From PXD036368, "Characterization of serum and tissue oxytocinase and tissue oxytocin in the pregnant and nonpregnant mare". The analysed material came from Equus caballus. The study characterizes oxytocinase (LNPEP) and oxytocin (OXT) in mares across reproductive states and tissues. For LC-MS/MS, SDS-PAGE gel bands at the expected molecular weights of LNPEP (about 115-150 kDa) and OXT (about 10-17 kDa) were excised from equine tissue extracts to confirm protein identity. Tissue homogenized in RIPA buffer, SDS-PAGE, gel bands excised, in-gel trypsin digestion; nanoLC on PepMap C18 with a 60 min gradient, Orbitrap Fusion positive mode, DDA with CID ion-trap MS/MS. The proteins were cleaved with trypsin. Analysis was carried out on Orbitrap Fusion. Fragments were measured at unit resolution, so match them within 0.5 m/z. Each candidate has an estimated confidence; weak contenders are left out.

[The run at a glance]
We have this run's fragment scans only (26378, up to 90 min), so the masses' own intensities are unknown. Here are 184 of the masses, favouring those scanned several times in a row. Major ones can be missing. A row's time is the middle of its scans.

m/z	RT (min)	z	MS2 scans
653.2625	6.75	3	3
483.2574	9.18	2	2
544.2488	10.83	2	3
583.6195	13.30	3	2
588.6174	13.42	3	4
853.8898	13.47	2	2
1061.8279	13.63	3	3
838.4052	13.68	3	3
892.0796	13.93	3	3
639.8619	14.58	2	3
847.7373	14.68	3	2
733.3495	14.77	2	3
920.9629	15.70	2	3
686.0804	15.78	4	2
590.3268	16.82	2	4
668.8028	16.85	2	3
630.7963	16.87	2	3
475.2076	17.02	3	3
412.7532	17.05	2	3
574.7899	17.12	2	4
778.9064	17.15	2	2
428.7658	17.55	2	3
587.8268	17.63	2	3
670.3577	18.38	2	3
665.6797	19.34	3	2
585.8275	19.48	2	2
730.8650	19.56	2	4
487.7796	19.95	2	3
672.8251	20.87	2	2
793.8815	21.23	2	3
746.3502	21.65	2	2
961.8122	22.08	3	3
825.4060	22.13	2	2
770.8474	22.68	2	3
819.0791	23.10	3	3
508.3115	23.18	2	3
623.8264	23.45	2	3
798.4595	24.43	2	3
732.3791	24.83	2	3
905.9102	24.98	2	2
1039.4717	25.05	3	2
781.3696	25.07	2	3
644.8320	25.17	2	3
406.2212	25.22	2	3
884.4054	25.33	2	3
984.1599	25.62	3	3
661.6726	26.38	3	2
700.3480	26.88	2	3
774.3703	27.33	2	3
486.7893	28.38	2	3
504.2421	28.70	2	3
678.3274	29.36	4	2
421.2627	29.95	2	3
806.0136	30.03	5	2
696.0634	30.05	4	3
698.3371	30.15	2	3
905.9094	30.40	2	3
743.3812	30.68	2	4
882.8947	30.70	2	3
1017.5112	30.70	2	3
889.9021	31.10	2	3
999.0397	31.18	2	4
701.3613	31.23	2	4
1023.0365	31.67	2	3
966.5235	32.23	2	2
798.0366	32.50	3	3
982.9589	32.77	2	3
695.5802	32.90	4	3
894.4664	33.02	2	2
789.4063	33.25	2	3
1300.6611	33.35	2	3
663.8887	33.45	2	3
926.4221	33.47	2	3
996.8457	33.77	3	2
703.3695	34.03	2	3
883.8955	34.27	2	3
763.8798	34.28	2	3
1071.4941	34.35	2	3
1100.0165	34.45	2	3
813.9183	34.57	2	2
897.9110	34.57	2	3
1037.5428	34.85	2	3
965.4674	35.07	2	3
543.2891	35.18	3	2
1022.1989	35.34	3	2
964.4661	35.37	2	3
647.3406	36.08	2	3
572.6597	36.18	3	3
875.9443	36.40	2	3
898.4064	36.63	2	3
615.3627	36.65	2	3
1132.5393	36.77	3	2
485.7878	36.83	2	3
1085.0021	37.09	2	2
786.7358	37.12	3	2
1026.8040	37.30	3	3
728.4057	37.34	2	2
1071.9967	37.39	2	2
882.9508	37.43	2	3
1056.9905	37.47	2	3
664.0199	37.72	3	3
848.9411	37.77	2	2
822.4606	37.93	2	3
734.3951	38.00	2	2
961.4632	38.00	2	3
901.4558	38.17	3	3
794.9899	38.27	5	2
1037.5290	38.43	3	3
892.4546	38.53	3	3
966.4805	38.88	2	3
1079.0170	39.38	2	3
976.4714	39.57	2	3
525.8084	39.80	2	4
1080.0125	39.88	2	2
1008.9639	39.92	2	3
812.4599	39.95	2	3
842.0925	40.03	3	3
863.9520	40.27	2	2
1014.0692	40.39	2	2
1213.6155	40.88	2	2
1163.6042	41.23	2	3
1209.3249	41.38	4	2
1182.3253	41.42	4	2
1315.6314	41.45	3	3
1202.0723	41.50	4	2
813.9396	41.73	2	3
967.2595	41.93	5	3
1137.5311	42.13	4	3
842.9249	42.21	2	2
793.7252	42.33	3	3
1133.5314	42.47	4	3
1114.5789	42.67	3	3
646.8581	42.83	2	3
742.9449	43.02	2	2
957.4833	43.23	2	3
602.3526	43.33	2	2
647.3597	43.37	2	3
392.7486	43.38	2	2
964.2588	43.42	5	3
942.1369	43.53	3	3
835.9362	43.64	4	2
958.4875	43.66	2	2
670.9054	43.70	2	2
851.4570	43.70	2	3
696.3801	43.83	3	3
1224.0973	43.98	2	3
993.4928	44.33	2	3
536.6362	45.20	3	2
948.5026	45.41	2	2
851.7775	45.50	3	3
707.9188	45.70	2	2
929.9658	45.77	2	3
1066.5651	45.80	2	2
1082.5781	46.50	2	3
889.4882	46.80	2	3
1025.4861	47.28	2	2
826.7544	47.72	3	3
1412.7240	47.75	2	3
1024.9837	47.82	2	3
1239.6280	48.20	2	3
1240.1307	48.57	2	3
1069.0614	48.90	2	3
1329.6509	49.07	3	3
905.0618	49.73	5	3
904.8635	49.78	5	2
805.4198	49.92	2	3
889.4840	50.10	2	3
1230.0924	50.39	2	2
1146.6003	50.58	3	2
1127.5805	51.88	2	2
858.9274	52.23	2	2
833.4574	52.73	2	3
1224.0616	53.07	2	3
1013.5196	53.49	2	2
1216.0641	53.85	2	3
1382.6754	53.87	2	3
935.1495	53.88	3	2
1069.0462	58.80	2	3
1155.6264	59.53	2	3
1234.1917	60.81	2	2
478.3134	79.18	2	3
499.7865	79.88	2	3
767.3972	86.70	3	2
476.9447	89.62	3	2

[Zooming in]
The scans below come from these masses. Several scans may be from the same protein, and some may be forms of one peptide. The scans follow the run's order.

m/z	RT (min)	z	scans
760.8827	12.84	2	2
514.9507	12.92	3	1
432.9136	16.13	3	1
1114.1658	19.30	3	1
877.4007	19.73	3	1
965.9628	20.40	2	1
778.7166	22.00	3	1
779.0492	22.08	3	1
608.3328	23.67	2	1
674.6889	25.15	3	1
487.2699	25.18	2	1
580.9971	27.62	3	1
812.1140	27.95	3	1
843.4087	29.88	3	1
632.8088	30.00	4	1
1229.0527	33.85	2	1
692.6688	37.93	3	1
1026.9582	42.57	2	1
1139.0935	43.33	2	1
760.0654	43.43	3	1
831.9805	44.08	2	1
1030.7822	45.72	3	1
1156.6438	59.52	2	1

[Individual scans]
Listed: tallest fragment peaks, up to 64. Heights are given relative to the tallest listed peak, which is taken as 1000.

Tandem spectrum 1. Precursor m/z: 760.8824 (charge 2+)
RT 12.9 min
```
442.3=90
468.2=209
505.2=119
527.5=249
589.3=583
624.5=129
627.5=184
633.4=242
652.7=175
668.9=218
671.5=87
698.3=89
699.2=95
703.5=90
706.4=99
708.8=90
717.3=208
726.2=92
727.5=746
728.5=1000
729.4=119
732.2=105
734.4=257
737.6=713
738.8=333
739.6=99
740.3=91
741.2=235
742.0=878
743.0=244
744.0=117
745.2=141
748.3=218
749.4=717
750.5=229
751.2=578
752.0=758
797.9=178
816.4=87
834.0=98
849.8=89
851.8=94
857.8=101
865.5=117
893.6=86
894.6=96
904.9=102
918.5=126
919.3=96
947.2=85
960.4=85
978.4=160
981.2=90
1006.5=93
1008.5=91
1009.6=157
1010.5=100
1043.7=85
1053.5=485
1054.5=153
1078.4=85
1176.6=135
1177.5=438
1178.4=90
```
Fragment annotation: no assignments
First choice: unassigned

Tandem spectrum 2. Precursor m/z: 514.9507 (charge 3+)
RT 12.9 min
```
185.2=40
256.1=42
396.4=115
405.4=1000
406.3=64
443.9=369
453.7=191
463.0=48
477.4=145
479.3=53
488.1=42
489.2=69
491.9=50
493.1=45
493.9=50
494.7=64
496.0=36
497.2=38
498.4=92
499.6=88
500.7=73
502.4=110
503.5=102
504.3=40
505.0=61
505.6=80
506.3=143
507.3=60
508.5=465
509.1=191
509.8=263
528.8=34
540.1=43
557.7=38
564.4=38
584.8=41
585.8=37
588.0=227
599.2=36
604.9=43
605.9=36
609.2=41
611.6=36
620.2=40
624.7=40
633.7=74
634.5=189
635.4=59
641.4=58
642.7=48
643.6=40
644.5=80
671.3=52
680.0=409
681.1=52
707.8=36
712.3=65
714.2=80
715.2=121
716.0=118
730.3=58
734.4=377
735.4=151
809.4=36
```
Fragment annotation: {"540.1": "y4+", "641.4": "y5+", "712.3": "y6+", "809.4": "y7+", "405.4": "y7++", "588.0": "y10++", "644.5": "y11++", "680.0": "y12++", "715.2": "y13++", "477.4": "y13+++", "185.2": "b2+", "256.1": "b3+", "506.3": "b5+", "734.4": "b7+", "502.4": "b10++", "396.4": "y7-H2O++", "453.7": "y12+++ or y8-H2O++", "509.1": "p-H2O+++", "507.3": "b5+ iso1", "735.4": "b7+ iso1"}
First choice: IAAIHIDPATHQQK, probability 0.99

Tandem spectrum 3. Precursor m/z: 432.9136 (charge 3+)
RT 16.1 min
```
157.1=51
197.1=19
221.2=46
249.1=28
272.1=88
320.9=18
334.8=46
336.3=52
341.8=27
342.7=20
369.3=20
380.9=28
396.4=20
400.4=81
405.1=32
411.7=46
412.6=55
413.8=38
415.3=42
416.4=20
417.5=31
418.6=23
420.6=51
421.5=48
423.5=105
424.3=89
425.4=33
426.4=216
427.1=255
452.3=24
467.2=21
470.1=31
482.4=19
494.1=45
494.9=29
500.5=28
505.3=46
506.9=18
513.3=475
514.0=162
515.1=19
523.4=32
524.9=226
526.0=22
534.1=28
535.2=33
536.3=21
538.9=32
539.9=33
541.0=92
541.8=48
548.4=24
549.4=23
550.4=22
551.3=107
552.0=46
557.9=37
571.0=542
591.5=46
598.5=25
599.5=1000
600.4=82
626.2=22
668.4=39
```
Fragment annotation: {"513.3": "y9++", "571.0": "y10++", "599.5": "y11++", "272.1": "b3+", "626.2": "b6+", "427.1": "p-H2O+++"}
First choice: VGDPQELKGVVR, probability 0.99

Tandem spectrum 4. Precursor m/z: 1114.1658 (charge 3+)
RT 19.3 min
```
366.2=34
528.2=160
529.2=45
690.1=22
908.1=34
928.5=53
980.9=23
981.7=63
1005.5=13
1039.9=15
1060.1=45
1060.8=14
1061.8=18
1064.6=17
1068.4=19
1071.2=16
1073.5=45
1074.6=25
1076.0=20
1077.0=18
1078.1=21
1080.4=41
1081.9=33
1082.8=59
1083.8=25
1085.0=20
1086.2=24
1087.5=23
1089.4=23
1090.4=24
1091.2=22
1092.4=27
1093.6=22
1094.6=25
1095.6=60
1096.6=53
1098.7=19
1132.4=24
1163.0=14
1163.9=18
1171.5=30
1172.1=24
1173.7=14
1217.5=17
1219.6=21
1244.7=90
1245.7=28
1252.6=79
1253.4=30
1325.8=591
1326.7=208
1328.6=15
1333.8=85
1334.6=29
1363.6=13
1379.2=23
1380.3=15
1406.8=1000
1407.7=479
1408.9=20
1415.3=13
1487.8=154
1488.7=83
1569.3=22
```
Fragment annotation: {"1219.6": "y10-NH3+", "528.2": "b5-H2O+", "529.2": "b5-H2O+ iso1"}
First choice: VTEESVPSGENQSVTGGDEEAVDEYQELNAR with an M+2 precursor, probability 0.50

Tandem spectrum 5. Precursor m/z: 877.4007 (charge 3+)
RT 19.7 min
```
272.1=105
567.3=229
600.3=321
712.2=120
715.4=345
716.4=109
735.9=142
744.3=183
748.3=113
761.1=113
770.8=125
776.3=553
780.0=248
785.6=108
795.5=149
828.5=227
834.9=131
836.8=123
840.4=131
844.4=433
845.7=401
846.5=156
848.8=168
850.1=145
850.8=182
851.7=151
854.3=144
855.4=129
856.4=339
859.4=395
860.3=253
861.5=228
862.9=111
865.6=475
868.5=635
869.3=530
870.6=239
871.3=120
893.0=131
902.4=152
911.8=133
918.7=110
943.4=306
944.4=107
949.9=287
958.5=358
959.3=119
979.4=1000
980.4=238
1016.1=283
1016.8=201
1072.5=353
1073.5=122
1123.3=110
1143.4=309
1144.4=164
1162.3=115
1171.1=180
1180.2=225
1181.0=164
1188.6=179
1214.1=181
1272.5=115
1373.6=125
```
Fragment annotation: {"272.1": "y2+", "600.3": "y6+", "715.4": "y7+", "828.5": "y8+", "943.4": "y9+", "1072.5": "y10+", "1143.4": "y11+", "1272.5": "y12+", "1373.6": "y13+", "761.1": "y14++", "744.3": "b13++", "780.0": "b14++", "844.4": "b15++", "958.5": "b17++", "1016.1": "b18++", "1123.3": "b21++", "1180.2": "b22++", "795.5": "y15-H2O++", "770.8": "b14-H2O++", "893.0": "b16-H2O++", "1171.1": "b22-H2O++", "716.4": "y7+ iso1", "944.4": "y9+ iso1", "1073.5": "y10+ iso1", "1144.4": "y11+ iso1"}
First choice: LQQHQSM(ox)PGSM(ox)TEAEDLDGGTLPR, probability 0.99

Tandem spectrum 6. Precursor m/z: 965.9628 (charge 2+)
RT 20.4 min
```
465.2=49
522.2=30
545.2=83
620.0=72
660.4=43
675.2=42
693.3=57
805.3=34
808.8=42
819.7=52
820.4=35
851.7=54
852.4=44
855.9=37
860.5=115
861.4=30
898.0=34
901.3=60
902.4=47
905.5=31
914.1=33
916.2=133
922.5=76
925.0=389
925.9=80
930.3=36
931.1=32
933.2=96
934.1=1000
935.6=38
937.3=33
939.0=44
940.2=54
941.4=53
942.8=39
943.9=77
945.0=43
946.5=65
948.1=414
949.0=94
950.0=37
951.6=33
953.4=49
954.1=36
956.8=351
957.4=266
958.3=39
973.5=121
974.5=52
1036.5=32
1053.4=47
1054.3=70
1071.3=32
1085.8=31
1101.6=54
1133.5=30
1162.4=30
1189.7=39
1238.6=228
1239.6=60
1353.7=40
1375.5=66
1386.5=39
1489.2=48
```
Fragment annotation: {"545.2": "y4+", "660.4": "y5+", "860.5": "y7+", "973.5": "y8+", "1101.6": "y9+", "1238.6": "y10+", "1353.7": "y11+", "693.3": "b6+", "958.3": "b8+", "1386.5": "b12+", "675.2": "b6-H2O+", "1053.4": "b9-H2O+", "930.3": "a8+", "956.8": "p-H2O++", "861.4": "y7+ iso1", "974.5": "y8+ iso1", "1239.6": "y10+ iso1"}
First choice: EVSM(ox)DDHKLSLDELQR, probability 0.99

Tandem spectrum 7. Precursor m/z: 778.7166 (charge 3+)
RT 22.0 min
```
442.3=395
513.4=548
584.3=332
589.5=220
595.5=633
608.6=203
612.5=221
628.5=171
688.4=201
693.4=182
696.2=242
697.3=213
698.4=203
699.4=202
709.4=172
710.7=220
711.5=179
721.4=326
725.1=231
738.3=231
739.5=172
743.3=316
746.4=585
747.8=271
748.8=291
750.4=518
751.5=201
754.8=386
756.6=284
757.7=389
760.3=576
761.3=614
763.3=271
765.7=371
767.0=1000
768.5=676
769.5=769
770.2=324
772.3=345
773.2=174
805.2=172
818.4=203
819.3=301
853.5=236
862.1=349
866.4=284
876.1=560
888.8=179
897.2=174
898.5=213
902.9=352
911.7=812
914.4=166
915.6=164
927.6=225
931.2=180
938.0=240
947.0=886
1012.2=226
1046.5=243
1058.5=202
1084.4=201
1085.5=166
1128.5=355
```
Fragment annotation: {"442.3": "y4+", "513.4": "y5+", "584.3": "y6+", "710.7": "y13++", "818.4": "y15++", "862.1": "y16++", "612.5": "b5+", "914.4": "b8+", "754.8": "b13++", "819.3": "b14++", "876.1": "b15++", "911.7": "b16++", "947.0": "b17++", "688.4": "b12-H2O++"}
First choice: KLQELSSQTC(cam)M(ox)ADELAAPTPK, probability 0.99

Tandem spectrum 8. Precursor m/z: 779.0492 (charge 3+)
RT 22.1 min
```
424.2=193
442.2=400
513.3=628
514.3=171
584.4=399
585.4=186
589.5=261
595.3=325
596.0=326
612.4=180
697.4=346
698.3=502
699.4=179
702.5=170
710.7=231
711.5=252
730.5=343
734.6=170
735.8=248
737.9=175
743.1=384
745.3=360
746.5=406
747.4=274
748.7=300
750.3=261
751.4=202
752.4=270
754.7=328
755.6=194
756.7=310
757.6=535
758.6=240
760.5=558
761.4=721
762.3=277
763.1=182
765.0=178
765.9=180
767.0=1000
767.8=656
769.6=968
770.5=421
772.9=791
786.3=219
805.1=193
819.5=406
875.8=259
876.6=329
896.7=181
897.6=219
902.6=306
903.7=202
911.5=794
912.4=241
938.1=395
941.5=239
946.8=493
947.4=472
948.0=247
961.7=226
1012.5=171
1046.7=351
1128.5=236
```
Fragment annotation: {"442.2": "y4+", "513.3": "y5+", "584.4": "y6+", "941.5": "y9+", "1012.5": "y10+", "710.7": "y13++", "612.4": "b5+", "786.3": "b7+", "754.7": "b13++", "819.5": "b14++", "875.8": "b15++", "911.5": "b16++", "946.8": "b17++", "424.2": "y4-H2O+", "697.4": "y7+ or b12++", "772.9": "p-H2O+++", "514.3": "y5+ iso1", "585.4": "y6+ iso1"}
First choice: KLQELSSQTC(cam)M(ox)ADELAAPTPK with an M+1 precursor, probability 0.99

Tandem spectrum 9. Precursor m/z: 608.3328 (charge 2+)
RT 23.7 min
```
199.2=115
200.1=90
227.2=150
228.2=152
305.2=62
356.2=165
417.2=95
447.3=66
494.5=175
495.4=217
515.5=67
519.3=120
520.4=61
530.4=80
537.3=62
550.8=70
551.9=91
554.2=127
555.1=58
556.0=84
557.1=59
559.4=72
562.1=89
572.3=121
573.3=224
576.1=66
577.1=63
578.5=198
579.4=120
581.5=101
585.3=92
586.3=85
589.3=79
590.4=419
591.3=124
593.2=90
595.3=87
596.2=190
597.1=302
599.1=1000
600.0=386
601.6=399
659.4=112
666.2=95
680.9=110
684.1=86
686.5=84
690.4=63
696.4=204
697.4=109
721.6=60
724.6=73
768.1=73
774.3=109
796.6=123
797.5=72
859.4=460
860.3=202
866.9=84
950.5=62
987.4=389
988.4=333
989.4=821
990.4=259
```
Fragment annotation: {"417.2": "y3+", "530.4": "y4+", "659.4": "y5+", "774.3": "y6+", "989.4": "y8+", "495.4": "y8++", "551.9": "y9++", "227.2": "b2+", "686.5": "b6+", "199.2": "a2+", "599.1": "p-H2O++", "990.4": "y8+ iso1"}
First choice: IISQDEILER, probability 0.99

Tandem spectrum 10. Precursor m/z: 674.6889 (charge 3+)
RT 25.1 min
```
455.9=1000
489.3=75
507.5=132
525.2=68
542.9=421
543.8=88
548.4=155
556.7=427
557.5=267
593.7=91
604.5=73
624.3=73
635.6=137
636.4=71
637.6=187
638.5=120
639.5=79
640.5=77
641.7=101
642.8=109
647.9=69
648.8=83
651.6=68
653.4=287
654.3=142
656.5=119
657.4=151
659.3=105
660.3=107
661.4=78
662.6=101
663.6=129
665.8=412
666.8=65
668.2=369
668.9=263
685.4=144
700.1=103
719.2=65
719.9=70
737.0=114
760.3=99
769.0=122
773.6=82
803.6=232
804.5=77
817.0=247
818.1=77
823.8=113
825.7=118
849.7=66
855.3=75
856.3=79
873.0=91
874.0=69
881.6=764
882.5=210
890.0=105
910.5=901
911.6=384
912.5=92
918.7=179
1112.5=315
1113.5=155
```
Fragment annotation: {"557.5": "y5+", "685.4": "y6+", "910.5": "y8+", "455.9": "y8++", "700.1": "y12++", "773.6": "y13++", "881.6": "y15++", "624.3": "b5+", "507.5": "b8++", "1112.5": "b9+", "556.7": "b9++", "769.0": "b13++", "825.7": "b14++", "660.3": "b11-H2O++", "668.9": "p-H2O+++", "911.6": "y8+ iso1", "1113.5": "b9+ iso1"}
First choice: IM(ox)ESFKNM(ox)VPQQALVVR, probability 0.99

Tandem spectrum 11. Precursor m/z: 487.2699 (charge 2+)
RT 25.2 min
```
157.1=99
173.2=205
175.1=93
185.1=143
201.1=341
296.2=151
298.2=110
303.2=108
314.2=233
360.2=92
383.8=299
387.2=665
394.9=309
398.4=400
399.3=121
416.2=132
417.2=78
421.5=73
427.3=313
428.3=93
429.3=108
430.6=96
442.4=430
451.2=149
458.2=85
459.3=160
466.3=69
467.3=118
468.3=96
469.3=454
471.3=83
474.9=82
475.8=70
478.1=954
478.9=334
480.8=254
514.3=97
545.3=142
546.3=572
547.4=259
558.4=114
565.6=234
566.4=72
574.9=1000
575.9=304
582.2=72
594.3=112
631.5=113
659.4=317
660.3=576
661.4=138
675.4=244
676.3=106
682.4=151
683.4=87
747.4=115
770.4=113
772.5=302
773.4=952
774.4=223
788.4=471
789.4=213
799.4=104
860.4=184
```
Against scan 6, the neutral mass is about 957.39 Da lighter. Shared peaks include scan 6's y4+, y5+ and y7+. Moved by the same mass: scan 6's b12+ to 429.3 (b4+ here).
Fragment annotation: {"175.1": "y1+", "303.2": "y2+", "416.2": "y3+", "545.3": "y4+", "660.3": "y5+", "773.4": "y6+", "387.2": "y6++", "860.4": "y7+", "201.1": "b2+", "314.2": "b3+", "429.3": "b4+", "558.4": "b5+", "799.4": "b7+", "157.1": "y1-H2O+", "296.2": "b3-H2O+", "173.2": "a2+", "478.1": "p-H2O++", "661.4": "y5+ iso1", "774.4": "y6+ iso1"}
First choice: LSLDELQR, probability 0.99

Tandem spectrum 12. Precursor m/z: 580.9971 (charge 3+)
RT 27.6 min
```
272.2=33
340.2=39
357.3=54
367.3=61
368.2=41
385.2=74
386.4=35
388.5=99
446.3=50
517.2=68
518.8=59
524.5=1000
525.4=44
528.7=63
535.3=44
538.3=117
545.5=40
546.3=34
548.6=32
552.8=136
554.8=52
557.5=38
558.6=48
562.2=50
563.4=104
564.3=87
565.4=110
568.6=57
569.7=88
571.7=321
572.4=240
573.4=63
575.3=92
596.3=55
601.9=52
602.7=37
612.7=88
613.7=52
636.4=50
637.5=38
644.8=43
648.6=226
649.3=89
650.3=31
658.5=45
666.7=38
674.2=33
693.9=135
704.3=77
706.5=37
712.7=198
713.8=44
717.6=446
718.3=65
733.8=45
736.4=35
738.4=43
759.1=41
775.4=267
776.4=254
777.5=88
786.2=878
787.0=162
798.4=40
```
Fragment annotation: {"612.7": "y10++", "648.6": "y11++", "712.7": "y12++", "786.2": "y13++", "524.5": "y13+++", "446.3": "b4+", "517.2": "b5+", "575.3": "p-H2O+++"}
First choice: AVFQANQENIPILKR, probability 0.90

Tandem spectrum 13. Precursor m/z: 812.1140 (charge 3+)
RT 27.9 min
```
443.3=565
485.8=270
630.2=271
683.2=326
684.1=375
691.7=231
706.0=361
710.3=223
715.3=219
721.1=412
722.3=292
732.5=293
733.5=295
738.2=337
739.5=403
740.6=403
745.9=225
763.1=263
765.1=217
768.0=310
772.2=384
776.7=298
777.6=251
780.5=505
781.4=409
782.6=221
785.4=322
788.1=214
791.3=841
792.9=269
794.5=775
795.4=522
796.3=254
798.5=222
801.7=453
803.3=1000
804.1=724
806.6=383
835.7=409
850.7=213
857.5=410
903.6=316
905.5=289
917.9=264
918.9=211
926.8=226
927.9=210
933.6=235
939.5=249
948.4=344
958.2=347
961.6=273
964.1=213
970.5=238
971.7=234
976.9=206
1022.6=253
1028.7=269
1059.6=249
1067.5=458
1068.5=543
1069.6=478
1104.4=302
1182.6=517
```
Fragment annotation: {"857.5": "y7+", "970.5": "y8+", "485.8": "y8++", "684.1": "y12++", "939.5": "b8+", "1068.5": "b9+", "683.2": "b12++", "917.9": "b16++", "1022.6": "b18-H2O++"}
First choice: VVVQVREEEPEAVLQEVKPTR, probability 0.90

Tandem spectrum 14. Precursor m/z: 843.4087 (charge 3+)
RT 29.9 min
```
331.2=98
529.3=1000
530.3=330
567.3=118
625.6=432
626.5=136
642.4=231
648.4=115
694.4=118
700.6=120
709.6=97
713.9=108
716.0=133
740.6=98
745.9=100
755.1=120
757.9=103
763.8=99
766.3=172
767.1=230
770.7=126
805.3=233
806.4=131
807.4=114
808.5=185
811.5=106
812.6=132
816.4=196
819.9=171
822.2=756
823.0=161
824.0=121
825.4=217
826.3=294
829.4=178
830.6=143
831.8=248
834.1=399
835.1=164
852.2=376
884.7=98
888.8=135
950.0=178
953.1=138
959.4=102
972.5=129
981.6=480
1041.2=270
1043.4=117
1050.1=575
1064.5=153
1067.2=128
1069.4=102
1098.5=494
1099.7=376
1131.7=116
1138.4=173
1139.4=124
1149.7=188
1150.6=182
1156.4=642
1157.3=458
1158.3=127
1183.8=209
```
Fragment annotation: {"1098.5": "y9+", "852.2": "y14++", "953.1": "y16++", "981.6": "y17++", "1050.1": "y18++", "700.6": "y18+++", "331.2": "b3+", "567.3": "b5+", "826.3": "b8+", "716.0": "b13++", "1064.5": "b19++", "819.9": "b15-H2O++ or y21+++"}
First choice: AC(cam)VVHGSDLKDM(ox)TPEQLDDILR, probability 0.90

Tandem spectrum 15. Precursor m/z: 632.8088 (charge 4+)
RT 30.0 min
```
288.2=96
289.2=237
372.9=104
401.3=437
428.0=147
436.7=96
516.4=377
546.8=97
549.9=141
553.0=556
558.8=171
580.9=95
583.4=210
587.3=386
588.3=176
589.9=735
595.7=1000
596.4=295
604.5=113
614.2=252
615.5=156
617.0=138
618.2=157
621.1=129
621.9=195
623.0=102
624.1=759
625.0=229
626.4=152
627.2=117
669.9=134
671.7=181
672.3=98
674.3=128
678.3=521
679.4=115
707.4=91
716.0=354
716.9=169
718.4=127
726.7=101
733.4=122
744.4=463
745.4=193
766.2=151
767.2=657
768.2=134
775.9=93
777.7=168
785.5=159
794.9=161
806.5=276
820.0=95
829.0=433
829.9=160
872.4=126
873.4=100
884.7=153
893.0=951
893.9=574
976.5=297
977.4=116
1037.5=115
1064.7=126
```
Fragment annotation: {"288.2": "y2+", "401.3": "y3+", "516.4": "y4+", "744.4": "y6+", "372.9": "y6++", "872.4": "y7+", "624.1": "b6+", "716.0": "b13++", "829.0": "b15++", "553.0": "b15+++", "893.0": "b16++", "595.7": "b16+++", "1064.7": "b19++", "820.0": "b15-H2O++ or y21+++", "625.0": "b6+ iso1", "745.4": "y6+ iso1"}
First choice: AC(cam)VVHGSDLKDM(ox)TPEQLDDILR, probability 0.99

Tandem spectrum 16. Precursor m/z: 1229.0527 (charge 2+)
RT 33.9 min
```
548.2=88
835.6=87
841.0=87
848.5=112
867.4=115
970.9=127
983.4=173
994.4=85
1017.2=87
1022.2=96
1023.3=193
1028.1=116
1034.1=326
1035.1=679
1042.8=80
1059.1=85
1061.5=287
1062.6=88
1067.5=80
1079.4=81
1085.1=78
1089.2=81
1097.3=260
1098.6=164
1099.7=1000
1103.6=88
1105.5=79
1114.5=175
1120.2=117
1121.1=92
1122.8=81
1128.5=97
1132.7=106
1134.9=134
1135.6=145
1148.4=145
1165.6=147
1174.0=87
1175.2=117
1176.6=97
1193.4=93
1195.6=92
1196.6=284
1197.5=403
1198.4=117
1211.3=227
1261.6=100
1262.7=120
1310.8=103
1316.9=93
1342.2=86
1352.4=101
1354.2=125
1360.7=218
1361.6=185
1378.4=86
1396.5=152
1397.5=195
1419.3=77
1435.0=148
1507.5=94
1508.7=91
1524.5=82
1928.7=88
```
Fragment annotation: {"1097.3": "y9+", "1396.5": "y12+", "848.5": "b8+", "1061.5": "b10+", "1261.6": "b12+", "1360.7": "b13+", "1062.6": "b10+ iso1", "1361.6": "b13+ iso1"}
First choice: STGKPTLYNVSLVM(ox)SDM(ox)ASTC(cam)Y, probability 0.90

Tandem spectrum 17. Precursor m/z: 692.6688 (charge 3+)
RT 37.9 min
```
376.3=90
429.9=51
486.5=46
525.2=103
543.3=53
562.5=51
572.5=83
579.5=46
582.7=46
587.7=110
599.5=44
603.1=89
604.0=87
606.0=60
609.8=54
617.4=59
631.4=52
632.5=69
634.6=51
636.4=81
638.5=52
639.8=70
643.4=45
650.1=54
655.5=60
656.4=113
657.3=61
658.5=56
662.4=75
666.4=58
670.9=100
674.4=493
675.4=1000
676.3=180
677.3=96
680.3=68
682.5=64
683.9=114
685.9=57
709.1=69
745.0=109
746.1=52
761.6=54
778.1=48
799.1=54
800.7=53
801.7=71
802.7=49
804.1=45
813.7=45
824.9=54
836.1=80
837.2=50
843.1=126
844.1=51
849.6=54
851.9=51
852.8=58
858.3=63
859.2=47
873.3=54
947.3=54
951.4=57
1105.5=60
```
Fragment annotation: {"525.2": "y8++", "1105.5": "y9+", "609.8": "y10++", "666.4": "y11++", "745.0": "b7+", "858.3": "b8+", "572.5": "b11++", "636.4": "b12++", "951.4": "b17++", "746.1": "b7+ iso1"}
First choice: SHSSAQFLIGDQEPWAFR, probability 0.85

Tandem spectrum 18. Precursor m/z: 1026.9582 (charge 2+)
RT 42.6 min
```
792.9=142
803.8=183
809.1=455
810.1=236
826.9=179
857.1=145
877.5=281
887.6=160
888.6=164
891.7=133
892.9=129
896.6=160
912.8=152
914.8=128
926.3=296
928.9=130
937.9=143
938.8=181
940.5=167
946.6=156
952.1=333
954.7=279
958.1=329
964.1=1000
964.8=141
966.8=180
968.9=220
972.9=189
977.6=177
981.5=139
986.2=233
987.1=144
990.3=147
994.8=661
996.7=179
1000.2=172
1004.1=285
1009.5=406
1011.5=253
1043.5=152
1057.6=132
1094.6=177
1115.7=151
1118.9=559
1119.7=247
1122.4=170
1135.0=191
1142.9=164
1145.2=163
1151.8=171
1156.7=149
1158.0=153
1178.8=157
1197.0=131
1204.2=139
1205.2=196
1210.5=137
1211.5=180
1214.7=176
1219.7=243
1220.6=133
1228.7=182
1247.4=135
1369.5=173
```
Fragment annotation: {"896.6": "y7+", "1011.5": "y8+", "1211.5": "y10+", "1369.5": "y12+"}
First choice: GHNDLM(ox)GTAEDFADQFLR, probability 0.90

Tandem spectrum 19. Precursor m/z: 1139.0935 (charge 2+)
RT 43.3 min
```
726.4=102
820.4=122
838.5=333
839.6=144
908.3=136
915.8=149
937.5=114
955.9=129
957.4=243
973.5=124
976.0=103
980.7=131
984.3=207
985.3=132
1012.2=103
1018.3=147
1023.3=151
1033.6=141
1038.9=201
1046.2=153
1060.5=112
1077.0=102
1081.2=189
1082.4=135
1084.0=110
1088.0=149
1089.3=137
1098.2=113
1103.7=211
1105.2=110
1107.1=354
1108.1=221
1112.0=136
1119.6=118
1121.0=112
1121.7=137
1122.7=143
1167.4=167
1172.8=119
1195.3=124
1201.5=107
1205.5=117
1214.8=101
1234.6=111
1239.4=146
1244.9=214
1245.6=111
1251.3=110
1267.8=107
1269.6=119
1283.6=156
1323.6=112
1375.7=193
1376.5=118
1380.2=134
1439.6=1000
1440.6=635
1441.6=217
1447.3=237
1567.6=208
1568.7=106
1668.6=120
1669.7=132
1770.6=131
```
Fragment annotation: {"726.4": "y6+", "1439.6": "y12+", "1567.6": "y13+", "1668.6": "y14+", "838.5": "b8+", "1323.6": "b12+", "820.4": "b8-H2O+", "839.6": "b8+ iso1", "1440.6": "y12+ iso1", "1568.7": "y13+ iso1", "1669.7": "y14+ iso1"}
First choice: IPALLTTQPM(ox)LQLDYTATDR, probability 0.90

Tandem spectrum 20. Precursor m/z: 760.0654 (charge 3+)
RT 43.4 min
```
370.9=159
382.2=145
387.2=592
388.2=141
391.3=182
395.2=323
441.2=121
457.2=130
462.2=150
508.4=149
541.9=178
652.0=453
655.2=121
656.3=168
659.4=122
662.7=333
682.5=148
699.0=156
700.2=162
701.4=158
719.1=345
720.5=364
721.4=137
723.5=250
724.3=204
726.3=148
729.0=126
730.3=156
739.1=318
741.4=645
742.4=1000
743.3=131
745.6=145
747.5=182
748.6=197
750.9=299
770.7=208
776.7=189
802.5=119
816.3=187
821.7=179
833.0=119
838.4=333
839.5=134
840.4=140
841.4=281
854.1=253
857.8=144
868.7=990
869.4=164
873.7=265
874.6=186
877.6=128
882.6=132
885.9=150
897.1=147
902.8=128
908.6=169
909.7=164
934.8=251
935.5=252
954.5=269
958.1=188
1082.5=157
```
Fragment annotation: {"462.2": "y4+", "726.3": "y6+", "841.4": "y7+", "954.5": "y8+", "720.5": "y12++", "395.2": "b4+", "508.4": "b5+", "838.4": "b8+", "935.5": "b9+", "662.7": "b12++", "719.1": "b13++", "776.7": "b14++", "908.6": "b16++", "541.9": "b10++ or y9++", "839.5": "b8+ iso1"}
First choice: IPALLTTQPM(ox)LQLDYTATDR with an M+1 precursor, probability 0.90; IPALLTTQP(ox)MLQLDYTATDR with an M+1 precursor, probability 0.05
Too few site-determining ions to place the modification firmly.

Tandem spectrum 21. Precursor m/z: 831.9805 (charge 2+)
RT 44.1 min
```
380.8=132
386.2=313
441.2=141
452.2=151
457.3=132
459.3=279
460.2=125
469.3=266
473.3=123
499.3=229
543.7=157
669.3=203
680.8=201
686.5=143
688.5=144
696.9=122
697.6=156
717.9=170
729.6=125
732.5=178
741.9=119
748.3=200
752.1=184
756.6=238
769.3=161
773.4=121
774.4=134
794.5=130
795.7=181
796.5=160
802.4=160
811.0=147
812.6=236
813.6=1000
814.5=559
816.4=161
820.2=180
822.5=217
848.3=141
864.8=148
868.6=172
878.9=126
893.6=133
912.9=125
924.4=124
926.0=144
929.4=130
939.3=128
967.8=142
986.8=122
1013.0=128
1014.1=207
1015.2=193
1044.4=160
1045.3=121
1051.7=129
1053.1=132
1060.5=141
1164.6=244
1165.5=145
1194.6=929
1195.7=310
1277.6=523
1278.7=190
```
Fragment annotation: {"386.2": "y4+", "499.3": "y5+", "669.3": "y7+", "1194.6": "y12+", "732.5": "y15++", "469.3": "b5+", "794.5": "b8+", "1164.6": "b12+", "1277.6": "b13+", "452.2": "b5-NH3+", "441.2": "a5+", "1165.5": "b12+ iso1", "1195.7": "y12+ iso1", "1278.7": "b13+ iso1"}
First choice: AQVGLPEVSLGLLPGGR, probability 0.99

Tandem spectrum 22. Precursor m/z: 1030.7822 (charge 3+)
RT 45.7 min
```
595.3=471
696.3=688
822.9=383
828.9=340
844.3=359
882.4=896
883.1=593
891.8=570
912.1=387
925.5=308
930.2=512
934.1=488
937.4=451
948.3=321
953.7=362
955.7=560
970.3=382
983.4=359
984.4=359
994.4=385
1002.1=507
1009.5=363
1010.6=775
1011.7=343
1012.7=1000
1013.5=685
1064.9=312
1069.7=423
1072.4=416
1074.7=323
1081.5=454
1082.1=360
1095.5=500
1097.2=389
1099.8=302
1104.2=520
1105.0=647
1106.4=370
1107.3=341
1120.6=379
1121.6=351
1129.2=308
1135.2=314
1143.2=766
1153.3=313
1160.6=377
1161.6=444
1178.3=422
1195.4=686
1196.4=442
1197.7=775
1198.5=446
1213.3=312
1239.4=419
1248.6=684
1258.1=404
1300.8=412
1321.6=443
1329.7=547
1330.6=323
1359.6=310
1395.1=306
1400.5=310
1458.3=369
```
Fragment annotation: {"595.3": "y4+", "696.3": "y5+", "882.4": "y6+", "1010.6": "y7+", "1195.4": "y9+", "1009.5": "y16++", "1072.4": "b8+", "1400.5": "b11+", "822.9": "b13++", "948.3": "b15++", "1197.7": "b19++", "1329.7": "b21++", "1458.3": "b23++", "1011.7": "y7+ iso1", "1196.4": "y9+ iso1"}
First choice: VDWDDRWVNDVEDSYGQQWTYEQR with an M+1 precursor, probability 0.90

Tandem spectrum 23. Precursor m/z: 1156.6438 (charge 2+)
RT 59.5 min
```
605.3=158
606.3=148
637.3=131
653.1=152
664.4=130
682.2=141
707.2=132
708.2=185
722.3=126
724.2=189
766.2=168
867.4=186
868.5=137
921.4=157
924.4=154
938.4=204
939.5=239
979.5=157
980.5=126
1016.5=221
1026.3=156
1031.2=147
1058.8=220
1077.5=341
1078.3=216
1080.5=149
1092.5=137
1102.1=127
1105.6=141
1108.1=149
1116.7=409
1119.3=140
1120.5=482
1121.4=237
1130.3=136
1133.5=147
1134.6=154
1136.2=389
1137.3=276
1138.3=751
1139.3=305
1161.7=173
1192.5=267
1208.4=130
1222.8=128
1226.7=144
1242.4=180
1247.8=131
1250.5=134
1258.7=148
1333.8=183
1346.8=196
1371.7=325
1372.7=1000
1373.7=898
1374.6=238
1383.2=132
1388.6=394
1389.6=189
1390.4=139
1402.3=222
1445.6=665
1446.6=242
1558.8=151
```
Fragment annotation: {"605.3": "y5+", "1192.5": "y11+", "1388.6": "y13+", "1445.6": "y14+", "1558.8": "y15+", "867.4": "b9+", "924.4": "b10+", "1120.5": "b12+", "1092.5": "a12+", "979.5": "y8+ or y19++", "1121.4": "b12+ iso1", "1389.6": "y13+ iso1", "1446.6": "y14+ iso1"}
First choice: GLIAEAAQLGPVGGVFNLAM(ox)VLR, probability 0.90

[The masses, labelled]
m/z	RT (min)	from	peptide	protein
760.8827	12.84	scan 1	no label	-
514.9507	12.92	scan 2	IAAIHIDPATHQQK	FASN
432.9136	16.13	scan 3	VGDPQELKGVVR	FASN
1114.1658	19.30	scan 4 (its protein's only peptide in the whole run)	VTEESVPSGENQSVTGGDEEAVDEYQELNAR with an M+2 precursor (uncertain)	EXOC1, if the peptide is right (rests on one peptide)
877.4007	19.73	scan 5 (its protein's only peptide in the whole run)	LQQHQSM(ox)PGSM(ox)TEAEDLDGGTLPR	EXOC1 (rests on one peptide)
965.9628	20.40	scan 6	EVSM(ox)DDHKLSLDELQR	ATP1A1
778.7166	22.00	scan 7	KLQELSSQTC(cam)M(ox)ADELAAPTPK	FASN
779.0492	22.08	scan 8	KLQELSSQTC(cam)M(ox)ADELAAPTPK with an M+1 precursor	FASN
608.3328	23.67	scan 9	IISQDEILER	EHHADH
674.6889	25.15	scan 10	IM(ox)ESFKNM(ox)VPQQALVVR	ATP1A1
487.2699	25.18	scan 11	LSLDELQR	ATP1A1
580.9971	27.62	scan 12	AVFQANQENIPILKR	ATP1A1
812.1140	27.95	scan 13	VVVQVREEEPEAVLQEVKPTR	FASN
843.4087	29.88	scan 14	AC(cam)VVHGSDLKDM(ox)TPEQLDDILR	ATP1A1
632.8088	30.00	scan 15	AC(cam)VVHGSDLKDM(ox)TPEQLDDILR	ATP1A1
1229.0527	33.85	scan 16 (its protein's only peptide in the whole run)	STGKPTLYNVSLVM(ox)SDM(ox)ASTC(cam)Y	IGHM (rests on one peptide)
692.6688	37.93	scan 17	SHSSAQFLIGDQEPWAFR	OGA
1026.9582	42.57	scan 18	GHNDLM(ox)GTAEDFADQFLR	SURF4
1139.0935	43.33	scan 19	IPALLTTQPM(ox)LQLDYTATDR	FASN
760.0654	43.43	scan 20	IPALLTTQPM(ox)LQLDYTATDR with an M+1 precursor (site uncertain)	FASN
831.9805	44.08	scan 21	AQVGLPEVSLGLLPGGR	EHHADH
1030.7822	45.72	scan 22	VDWDDRWVNDVEDSYGQQWTYEQR with an M+1 precursor	ATP1A1
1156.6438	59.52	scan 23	GLIAEAAQLGPVGGVFNLAM(ox)VLR	FASN

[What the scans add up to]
- Scans 2, 3, 7, 8, 13, 19, 20 and 23: 6 peptides of Fatty acid synthase (FASN, F7DDN1). These scans cover residues 377-388, 1134-1147, 1338-1357, 1934-1954, 2036-2058 and 2269-2289 of its 2594 residues.
- Scans 6, 10, 11, 12, 14, 15 and 22: 6 peptides of Sodium/potassium-transporting ATPase subunit alpha-1 (ATP1A1, P18907). These scans cover residues 36-51, 155-171, 429-443, 660-681 and 886-909 of its 1021 residues.
- Scans 9 and 21: 2 peptides of Peroxisomal bifunctional enzyme (EHHADH, F7C8J8). These scans cover residues 22-38 and 517-526 of its 627 residues.